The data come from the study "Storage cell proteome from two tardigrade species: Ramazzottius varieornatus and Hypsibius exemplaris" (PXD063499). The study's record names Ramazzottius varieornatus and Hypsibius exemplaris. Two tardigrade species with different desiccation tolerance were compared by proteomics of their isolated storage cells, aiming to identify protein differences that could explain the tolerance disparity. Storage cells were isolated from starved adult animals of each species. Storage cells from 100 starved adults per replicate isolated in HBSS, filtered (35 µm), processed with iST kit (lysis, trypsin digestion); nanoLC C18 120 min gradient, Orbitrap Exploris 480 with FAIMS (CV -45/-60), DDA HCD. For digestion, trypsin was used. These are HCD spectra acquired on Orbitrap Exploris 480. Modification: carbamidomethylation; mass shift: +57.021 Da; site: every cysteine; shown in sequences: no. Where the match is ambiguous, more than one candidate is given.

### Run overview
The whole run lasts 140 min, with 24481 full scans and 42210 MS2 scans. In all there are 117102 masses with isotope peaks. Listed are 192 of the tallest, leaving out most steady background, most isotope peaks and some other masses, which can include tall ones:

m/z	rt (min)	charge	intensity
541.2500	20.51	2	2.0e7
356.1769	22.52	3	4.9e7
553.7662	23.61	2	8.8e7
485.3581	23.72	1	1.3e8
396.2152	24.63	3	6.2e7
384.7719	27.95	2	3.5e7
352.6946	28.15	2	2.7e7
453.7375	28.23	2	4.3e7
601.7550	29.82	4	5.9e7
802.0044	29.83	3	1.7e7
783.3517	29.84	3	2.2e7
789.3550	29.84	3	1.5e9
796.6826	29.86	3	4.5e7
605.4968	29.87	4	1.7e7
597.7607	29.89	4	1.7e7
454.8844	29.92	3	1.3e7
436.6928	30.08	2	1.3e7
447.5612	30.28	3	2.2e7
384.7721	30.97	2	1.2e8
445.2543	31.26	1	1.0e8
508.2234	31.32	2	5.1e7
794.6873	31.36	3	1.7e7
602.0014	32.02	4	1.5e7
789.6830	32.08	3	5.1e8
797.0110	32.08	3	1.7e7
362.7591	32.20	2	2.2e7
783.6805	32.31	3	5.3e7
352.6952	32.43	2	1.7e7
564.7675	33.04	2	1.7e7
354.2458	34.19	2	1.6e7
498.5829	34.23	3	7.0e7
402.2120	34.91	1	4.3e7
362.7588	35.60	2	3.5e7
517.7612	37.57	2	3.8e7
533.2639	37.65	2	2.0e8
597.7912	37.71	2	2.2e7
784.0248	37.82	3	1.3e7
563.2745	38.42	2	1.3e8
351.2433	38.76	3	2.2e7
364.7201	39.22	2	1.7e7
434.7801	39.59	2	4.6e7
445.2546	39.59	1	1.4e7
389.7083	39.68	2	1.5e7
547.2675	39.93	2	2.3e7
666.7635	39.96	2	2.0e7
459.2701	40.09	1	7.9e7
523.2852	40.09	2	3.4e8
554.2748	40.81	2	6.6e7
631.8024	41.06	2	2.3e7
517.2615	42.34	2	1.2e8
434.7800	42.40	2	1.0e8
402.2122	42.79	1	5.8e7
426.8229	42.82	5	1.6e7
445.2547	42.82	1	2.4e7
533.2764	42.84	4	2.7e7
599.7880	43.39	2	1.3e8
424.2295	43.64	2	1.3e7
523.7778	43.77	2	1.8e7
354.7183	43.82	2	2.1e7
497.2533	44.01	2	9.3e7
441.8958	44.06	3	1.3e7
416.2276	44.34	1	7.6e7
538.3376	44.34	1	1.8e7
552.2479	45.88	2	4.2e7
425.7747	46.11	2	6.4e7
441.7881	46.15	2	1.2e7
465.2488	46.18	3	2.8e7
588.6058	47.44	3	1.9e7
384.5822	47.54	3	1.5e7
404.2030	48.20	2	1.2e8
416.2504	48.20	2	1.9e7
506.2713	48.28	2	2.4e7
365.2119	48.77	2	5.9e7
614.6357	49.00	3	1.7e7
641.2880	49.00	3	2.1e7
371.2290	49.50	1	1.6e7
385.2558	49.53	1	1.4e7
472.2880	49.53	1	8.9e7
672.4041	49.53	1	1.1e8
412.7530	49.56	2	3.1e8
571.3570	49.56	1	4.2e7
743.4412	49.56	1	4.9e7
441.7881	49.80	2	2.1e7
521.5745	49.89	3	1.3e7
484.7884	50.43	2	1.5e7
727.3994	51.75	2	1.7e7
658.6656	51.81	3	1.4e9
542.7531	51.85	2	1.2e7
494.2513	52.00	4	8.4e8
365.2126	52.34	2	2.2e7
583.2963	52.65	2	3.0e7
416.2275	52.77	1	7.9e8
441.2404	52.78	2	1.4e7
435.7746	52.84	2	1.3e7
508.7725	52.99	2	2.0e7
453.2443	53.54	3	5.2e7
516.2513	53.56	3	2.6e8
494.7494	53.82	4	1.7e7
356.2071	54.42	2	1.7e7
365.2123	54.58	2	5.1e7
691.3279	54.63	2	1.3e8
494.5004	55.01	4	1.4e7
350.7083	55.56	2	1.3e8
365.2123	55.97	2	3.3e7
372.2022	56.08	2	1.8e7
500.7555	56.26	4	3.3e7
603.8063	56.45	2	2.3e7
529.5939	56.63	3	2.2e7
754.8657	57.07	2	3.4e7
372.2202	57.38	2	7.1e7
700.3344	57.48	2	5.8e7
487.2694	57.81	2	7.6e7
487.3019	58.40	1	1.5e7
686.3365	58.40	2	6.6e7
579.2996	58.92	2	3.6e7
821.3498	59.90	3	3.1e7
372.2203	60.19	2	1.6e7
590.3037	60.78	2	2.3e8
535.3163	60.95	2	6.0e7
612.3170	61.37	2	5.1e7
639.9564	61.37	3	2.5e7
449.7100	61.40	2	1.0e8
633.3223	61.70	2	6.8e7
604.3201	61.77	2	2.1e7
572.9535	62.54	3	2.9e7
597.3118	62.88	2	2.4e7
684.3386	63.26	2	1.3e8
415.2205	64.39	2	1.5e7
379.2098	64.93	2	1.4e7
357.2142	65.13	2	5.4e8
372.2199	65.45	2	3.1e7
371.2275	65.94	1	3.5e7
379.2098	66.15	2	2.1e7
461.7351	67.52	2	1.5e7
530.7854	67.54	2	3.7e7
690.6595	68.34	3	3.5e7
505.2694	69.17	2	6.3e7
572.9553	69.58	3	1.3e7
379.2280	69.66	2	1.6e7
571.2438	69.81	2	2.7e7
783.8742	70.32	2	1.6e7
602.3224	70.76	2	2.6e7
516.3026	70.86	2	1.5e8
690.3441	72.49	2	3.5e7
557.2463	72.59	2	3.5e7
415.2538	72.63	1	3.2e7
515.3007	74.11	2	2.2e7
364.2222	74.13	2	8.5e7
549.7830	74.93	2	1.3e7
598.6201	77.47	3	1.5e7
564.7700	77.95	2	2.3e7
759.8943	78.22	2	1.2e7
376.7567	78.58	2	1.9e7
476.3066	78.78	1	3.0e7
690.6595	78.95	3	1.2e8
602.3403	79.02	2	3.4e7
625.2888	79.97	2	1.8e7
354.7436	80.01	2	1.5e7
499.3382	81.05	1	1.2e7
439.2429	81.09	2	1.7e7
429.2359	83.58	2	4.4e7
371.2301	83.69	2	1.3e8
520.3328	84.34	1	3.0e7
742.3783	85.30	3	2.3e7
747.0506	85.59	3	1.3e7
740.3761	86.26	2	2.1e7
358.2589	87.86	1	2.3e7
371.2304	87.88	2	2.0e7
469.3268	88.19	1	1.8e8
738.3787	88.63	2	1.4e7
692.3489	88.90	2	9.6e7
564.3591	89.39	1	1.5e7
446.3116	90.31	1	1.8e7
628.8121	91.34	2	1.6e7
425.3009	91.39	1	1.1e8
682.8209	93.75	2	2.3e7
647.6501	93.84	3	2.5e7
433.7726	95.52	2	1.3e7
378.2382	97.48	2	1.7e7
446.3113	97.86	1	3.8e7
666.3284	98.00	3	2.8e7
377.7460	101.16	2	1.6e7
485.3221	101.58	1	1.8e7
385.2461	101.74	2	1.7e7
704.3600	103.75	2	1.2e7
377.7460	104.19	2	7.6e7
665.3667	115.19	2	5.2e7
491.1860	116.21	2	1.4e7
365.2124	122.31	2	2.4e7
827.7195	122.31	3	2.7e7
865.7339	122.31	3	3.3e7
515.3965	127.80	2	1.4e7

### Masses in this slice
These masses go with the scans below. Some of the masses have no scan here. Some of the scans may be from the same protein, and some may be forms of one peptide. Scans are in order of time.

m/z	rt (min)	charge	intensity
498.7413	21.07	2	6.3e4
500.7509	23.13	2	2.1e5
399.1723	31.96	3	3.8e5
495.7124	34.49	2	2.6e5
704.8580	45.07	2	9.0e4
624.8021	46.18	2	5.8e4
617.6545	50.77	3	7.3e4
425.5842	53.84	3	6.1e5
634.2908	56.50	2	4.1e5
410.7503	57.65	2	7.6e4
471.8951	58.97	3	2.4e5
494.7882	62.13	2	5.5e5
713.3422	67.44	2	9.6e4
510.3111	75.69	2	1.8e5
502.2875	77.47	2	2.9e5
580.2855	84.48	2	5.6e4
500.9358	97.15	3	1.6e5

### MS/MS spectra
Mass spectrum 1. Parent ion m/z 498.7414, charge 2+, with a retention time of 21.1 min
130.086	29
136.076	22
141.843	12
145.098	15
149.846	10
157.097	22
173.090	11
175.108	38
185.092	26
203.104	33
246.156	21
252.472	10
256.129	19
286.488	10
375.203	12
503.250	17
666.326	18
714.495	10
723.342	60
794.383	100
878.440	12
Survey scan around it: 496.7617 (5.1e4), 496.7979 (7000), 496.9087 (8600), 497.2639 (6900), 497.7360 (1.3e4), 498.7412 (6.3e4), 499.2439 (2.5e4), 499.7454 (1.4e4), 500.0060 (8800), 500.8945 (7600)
Interpreted peaks:
794.383 y7
723.342 y6
175.108 a2
203.104 b2
185.092 b2-H2O
136.076 imm. Y
246.156 y2
256.129 b3-H2O
666.326 y5
503.250 y4
375.203 y3
Best match: TTAGYQEAR 0.99

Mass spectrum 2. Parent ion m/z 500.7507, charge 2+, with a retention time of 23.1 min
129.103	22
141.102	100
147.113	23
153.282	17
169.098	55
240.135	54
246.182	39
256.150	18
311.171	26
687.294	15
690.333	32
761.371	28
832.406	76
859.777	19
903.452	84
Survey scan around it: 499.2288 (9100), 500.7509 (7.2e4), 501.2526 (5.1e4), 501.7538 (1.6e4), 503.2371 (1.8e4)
Interpreted peaks:
141.102 a2
903.452 y9
832.406 y8
169.098 b2
240.135 b3
246.182 y2
690.333 y6
761.371 y7
311.171 b4
147.113 y1
129.103 y1-H2O
Best match: PAAAAEEDVK 0.99

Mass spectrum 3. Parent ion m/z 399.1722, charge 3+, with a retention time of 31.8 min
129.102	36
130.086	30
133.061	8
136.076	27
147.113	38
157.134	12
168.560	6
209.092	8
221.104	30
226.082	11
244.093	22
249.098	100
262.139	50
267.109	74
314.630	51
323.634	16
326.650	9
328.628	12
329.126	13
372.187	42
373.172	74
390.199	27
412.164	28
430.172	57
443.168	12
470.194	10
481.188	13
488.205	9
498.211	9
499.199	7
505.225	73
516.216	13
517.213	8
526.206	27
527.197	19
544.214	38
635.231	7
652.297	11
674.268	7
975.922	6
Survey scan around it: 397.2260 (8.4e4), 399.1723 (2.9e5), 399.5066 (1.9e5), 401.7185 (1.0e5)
Interpreted peaks:
249.098 b2-H2O
267.109 b2
373.172 y3-NH3
505.225 y4
430.172 b3
262.139 y2
372.187 y3-H2O
544.214 b4
147.113 y1
129.102 y1-H2O
130.086 y1-NH3
412.164 b3-H2O
390.199 y3
526.206 b4-H2O
136.076 imm. Y
244.093 int(DQ)
516.216 a4
652.297 y5
326.650 y5²⁺
Best match: EHYNFDQDK 0.99

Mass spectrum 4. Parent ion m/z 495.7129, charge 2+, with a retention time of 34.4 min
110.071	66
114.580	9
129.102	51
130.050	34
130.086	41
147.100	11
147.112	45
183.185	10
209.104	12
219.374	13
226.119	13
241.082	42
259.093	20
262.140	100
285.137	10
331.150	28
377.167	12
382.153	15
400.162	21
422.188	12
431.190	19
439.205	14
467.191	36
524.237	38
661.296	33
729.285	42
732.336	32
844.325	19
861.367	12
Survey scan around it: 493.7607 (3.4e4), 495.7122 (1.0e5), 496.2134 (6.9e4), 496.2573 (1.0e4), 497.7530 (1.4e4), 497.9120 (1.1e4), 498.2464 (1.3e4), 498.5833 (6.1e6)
Interpreted peaks:
262.140 y2
110.071 imm. H
129.102 y1-H2O
147.112 y1
241.082 b2-H2O
729.285 b6
130.086 y1-NH3
524.237 y4
467.191 b4
130.050 b1
661.296 y5
732.336 y6
331.150 y5²⁺
400.162 int(HFD)
259.093 b2
431.190 y7²⁺
844.325 b7
209.104 int(AH)
422.188 y7-H2O²⁺
377.167 y3
861.367 y7
285.137 int(HF)
Best match: [+42.0106]-SEAHFDDK 0.99

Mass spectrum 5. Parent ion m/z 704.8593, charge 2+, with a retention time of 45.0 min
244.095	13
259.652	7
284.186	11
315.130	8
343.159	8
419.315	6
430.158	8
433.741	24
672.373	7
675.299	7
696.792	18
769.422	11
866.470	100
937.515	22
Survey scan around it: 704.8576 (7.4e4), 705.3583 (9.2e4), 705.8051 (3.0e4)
Interpreted peaks:
866.470 y8
433.741 y8²⁺
937.515 y9
244.095 int(NE)
769.422 y7
315.130 int(NEA)
430.158 int(DNEA)
343.159 b3
672.373 y6
Best match: LDNEAPPPATEVR 0.90

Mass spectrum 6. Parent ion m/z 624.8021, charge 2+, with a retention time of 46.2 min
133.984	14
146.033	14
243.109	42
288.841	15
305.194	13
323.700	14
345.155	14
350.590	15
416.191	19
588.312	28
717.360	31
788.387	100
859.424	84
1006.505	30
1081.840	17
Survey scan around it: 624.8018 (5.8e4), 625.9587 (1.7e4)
Interpreted peaks:
788.387 y7
859.424 y8
243.109 b3
717.360 y6
1006.505 y9
588.312 y5
Best match: AGNFAAEENVAR 0.90

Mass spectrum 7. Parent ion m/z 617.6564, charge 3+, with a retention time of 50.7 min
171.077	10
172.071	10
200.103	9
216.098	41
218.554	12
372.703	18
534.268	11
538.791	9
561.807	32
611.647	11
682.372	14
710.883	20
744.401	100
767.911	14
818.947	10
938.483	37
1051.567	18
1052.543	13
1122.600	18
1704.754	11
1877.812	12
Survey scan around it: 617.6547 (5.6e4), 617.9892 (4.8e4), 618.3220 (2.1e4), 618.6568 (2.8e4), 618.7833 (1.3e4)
Interpreted peaks:
744.401 y8
216.098 b2
938.483 y10
561.807 y12²⁺
710.883 y16²⁺
1051.567 y11
372.703 y8²⁺
1122.600 y12
682.372 y15²⁺
767.911 y17²⁺
611.647 parent-H2O³⁺
534.268 y6
172.071 int(NG)
Best match: TNTNGGAIALGHPLGASGSR 0.90

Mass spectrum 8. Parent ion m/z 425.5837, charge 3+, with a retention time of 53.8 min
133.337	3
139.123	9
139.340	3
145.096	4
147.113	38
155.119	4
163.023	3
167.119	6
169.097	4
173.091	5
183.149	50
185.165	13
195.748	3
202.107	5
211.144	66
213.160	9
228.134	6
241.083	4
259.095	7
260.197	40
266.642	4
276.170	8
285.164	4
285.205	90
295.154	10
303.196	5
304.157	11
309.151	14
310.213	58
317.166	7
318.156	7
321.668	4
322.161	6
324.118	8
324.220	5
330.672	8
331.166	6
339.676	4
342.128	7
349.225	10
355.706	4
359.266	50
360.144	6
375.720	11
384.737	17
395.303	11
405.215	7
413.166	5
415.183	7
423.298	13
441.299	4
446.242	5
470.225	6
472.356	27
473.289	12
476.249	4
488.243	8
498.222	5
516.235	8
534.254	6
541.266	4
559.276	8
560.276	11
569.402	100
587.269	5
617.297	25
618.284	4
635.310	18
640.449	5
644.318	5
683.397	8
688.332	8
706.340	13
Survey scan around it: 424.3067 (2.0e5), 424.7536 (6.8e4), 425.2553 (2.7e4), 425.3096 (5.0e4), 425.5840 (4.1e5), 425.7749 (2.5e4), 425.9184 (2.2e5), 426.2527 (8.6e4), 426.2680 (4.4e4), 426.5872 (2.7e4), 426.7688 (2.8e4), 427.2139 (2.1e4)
Interpreted peaks:
569.402 y5
285.205 y5²⁺
211.144 int(PI)
310.213 int(PIV)
359.266 y3
183.149 int(PI-CO)
260.197 y2
147.113 y1
472.356 y4
617.297 b5-H2O
635.310 b5
309.151 b5-H2O²⁺
423.298 int(PIVL)
706.340 b6
185.165 int(IV-CO)
213.160 int(IV)
276.170 b2
688.332 b6-H2O
405.215 b3
318.156 b5²⁺
259.095 int(EE)
534.254 b4
173.091 int(TA)
618.284 b5-NH3
169.097 int(AP)
241.083 int(EE-H2O)
Best match: FKEETAPIVLK 0.99

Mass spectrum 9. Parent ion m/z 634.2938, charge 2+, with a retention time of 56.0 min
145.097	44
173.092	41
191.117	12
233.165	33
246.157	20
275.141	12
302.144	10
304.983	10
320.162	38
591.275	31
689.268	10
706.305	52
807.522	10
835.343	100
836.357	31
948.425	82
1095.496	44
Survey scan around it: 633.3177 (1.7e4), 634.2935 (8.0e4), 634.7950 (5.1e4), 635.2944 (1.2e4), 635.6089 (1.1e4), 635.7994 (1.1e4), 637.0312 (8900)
Interpreted peaks:
835.343 y7
948.425 y8
706.305 y6
145.097 a2
1095.496 y9
173.092 b2
320.162 b3
591.275 y5
246.157 y2
689.268 y6-NH3
Best match: TAFLEDSEEAR 0.99

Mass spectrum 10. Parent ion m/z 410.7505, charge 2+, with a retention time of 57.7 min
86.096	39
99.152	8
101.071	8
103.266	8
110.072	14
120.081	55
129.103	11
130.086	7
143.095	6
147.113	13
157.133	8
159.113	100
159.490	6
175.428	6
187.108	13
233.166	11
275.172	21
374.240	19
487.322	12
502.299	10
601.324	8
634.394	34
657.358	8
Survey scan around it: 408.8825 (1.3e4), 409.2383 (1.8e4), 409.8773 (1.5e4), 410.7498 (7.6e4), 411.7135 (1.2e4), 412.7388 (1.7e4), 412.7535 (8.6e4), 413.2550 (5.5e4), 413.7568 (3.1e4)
Interpreted peaks:
159.113 a2
120.081 imm. F
86.096 imm. L/I
634.394 y6
275.172 y3
374.240 y4
147.113 y1
187.108 b2
487.322 y5
129.103 y1-H2O
130.086 y1-NH3
Best match: SVFIVGAK 0.90

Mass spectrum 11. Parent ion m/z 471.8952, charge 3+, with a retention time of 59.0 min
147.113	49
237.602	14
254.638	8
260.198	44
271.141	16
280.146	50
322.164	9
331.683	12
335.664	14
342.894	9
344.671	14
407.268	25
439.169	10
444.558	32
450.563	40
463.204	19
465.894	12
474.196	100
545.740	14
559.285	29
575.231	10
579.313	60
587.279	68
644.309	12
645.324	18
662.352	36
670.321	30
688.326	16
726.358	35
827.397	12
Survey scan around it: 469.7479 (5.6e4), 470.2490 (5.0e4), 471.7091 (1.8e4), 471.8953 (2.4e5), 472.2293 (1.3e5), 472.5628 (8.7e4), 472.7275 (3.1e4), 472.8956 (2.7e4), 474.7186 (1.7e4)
Interpreted peaks:
474.196 b4
587.279 b5
579.313 y5
147.113 y1
260.198 y2
450.563 parent-CH4SO³⁺
662.352 y6-CH4SO
726.358 y6
670.321 b6-H2O
559.285 a5
407.268 y3
688.326 b6
344.671 b6²⁺
237.602 b4²⁺
335.664 b6-H2O²⁺
827.397 y7
465.894 parent-H2O³⁺
Best match: SDRDITM[+15.9949]GDFLK 0.99

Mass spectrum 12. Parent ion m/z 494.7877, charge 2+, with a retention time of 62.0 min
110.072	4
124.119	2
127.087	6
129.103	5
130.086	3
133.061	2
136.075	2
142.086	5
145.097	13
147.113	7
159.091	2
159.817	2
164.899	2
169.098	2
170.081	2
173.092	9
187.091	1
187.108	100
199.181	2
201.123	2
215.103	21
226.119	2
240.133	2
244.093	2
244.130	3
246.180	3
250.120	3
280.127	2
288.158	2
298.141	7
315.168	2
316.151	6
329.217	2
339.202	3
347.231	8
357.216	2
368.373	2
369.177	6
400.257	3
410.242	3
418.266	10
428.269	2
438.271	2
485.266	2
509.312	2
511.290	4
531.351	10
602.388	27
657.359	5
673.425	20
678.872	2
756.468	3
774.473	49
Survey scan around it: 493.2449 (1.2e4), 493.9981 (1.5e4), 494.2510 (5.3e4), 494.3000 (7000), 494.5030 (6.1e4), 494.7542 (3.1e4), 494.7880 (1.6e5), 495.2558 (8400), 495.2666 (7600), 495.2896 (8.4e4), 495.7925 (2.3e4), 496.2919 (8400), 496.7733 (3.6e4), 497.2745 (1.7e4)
Interpreted peaks:
187.108 a2
774.473 y8
602.388 y6
215.103 b2
673.425 y7
145.097 int(TA-CO)
418.266 y4
531.351 y5
173.092 int(TA)
347.231 y3
147.113 y1
298.141 b3-H2O
369.177 b4-H2O
316.151 b3
129.103 y1-H2O
756.468 y8-H2O
244.130 int(TAA)
246.180 y2
130.086 y1-NH3
400.257 y4-H2O
329.217 y3-H2O
357.216 int(TAAI)
428.269 y9-H2O²⁺
288.158 a3
226.119 int(TAA-H2O)
201.123 int(VT)
Best match: DVTAAIATVK 0.99

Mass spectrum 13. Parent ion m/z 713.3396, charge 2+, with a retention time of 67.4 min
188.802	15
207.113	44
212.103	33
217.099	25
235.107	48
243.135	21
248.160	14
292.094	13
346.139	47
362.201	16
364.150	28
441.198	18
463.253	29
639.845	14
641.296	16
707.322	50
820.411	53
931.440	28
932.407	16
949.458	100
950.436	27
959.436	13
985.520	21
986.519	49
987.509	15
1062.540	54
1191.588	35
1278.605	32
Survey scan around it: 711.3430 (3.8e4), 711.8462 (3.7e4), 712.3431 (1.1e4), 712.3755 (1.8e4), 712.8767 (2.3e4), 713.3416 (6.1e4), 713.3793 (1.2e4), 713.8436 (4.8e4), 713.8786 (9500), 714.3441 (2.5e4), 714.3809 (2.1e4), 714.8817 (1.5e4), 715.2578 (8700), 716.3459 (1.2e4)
Interpreted peaks:
949.458 y8
1062.540 y9
820.411 y7
707.322 y6
235.107 b2
346.139 b3-H2O
207.113 a2
1191.588 y10
1278.605 y11
463.253 y4
364.150 b3
931.440 y8-H2O
217.099 b2-H2O
243.135 int(EL)
362.201 y3
932.407 y8-NH3
248.160 y2
Best match: FSELELDETNTK 0.99

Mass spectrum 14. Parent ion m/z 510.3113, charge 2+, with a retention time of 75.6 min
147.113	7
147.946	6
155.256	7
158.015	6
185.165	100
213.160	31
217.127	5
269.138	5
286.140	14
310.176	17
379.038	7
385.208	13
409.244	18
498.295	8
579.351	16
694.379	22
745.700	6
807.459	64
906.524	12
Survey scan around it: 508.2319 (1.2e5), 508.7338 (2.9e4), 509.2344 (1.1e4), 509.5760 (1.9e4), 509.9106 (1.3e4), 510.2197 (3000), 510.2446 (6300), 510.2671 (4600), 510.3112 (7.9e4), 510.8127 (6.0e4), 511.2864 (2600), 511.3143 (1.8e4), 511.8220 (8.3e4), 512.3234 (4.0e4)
Interpreted peaks:
185.165 a2
807.459 y7
213.160 b2
694.379 y6
409.244 y3
310.176 y2
579.351 y5
286.140 int(IDG)
385.208 int(VIDG)
906.524 y8
498.295 b5
147.113 y1
Best match: IVIDGIVYK 0.99

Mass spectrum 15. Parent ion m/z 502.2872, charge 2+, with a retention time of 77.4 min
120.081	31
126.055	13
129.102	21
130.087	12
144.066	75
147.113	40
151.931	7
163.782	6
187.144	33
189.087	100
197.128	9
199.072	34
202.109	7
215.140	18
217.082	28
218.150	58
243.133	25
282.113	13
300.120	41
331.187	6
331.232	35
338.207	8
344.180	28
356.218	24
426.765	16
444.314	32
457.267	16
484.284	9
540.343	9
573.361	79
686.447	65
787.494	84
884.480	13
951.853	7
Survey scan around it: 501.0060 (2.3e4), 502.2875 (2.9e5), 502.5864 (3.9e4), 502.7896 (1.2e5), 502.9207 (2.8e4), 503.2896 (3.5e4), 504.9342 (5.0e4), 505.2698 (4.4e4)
Interpreted peaks:
189.087 a2
787.494 y7
573.361 y5
686.447 y6
218.150 y2
300.120 b3-H2O
147.113 y1
331.232 y3
199.072 b2-H2O
187.144 int(TL-CO)
444.314 y4
344.180 int(TLE)
217.082 b2
243.133 int(LE)
356.218 int(LEI)
129.102 y1-H2O
215.140 int(TL)
457.267 int(TLEI)
130.087 y1-NH3
197.128 int(TL-H2O)
338.207 int(LEI-H2O)
Best match: DTTLEILAK 0.99

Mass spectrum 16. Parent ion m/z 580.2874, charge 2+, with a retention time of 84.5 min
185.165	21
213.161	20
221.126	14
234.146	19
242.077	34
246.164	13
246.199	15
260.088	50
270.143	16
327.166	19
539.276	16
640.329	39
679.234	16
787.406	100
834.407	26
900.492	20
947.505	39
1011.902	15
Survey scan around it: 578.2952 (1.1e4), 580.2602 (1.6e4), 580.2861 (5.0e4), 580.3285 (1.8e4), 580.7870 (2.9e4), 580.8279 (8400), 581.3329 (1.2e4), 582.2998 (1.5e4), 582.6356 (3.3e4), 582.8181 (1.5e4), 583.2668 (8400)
Interpreted peaks:
787.406 y7
260.088 b3
640.329 y6
242.077 b3-H2O
900.492 y8
234.146 y2
270.143 y5²⁺
539.276 y5
Best match: DGSIFTTGFSK 0.99

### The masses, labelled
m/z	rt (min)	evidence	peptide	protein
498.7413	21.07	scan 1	TTAGYQEAR	Eukaryotic translation initiation factor 3 subunit E (A0A9X6RL55)
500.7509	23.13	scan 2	PAAAAEEDVK	Lupus La protein-like protein A (A0A1W0WCC7)
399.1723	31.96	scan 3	EHYNFDQDK	Nuclear protein 1 (A0A1W0WL14)
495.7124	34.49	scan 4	[+42.0106]-SEAHFDDK	Nuclear protein 1 (A0A1W0WL14)
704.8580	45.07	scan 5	LDNEAPPPATEVR	Fe2OG dioxygenase domain-containing protein (A0A1W0X0F0)
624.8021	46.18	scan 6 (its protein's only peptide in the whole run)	AGNFAAEENVAR	Torsin-1A-interacting protein 1/2 AAA+ activator domain-containing protein (A0A1W0XAS0) (rests on one peptide)
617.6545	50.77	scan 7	TNTNGGAIALGHPLGASGSR	3-ketoacyl-CoA thiolase, mitochondrial (A0A1W0WVW0)
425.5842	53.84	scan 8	FKEETAPIVLK	3-ketoacyl-CoA thiolase, mitochondrial (A0A1W0WVW0)
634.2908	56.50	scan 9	TAFLEDSEEAR	Lupus La protein-like protein A (A0A1W0WCC7)
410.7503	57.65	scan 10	SVFIVGAK	3-ketoacyl-CoA thiolase, mitochondrial (A0A1W0WVW0)
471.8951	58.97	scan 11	SDRDITM[+15.9949]GDFLK	Fe2OG dioxygenase domain-containing protein (A0A1W0X0F0)
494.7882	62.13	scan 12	DVTAAIATVK	a variant or close relative of Tubulin alpha chain (A0A1W0X487)
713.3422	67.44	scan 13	FSELELDETNTK	Lupus La protein-like protein A (A0A1W0WCC7)
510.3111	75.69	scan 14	IVIDGIVYK	Lupus La protein-like protein A (A0A1W0WCC7)
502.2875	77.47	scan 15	DTTLEILAK	3-ketoacyl-CoA thiolase, mitochondrial (A0A1W0WVW0)
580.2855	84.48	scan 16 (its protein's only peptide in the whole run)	DGSIFTTGFSK	Coronin (A0A1W0XCQ9) (rests on one peptide)
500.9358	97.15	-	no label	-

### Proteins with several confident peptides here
- Scans 2, 9, 13 and 14: 4 peptides of Lupus La protein-like protein A (BV898_12956, A0A1W0WCC7). These scans cover residues 114-125, 130-140, 315-323 and 383-392 of its 425 residues.
- Scans 3 and 4: 2 peptides of Nuclear protein 1 (BV898_10007, A0A1W0WL14). These scans cover residues 2-18 of its 108 residues.
- Scans 5 and 11: 2 peptides of Fe2OG dioxygenase domain-containing protein (BV898_05016, A0A1W0X0F0). These scans cover residues 72-84 and 276-287 of its 297 residues.
- Scans 7, 8, 10 and 15: 4 peptides of 3-ketoacyl-CoA thiolase, mitochondrial (BV898_06571, A0A1W0WVW0). These scans cover residues 8-15, 201-211, 227-235 and 342-361 of its 400 residues.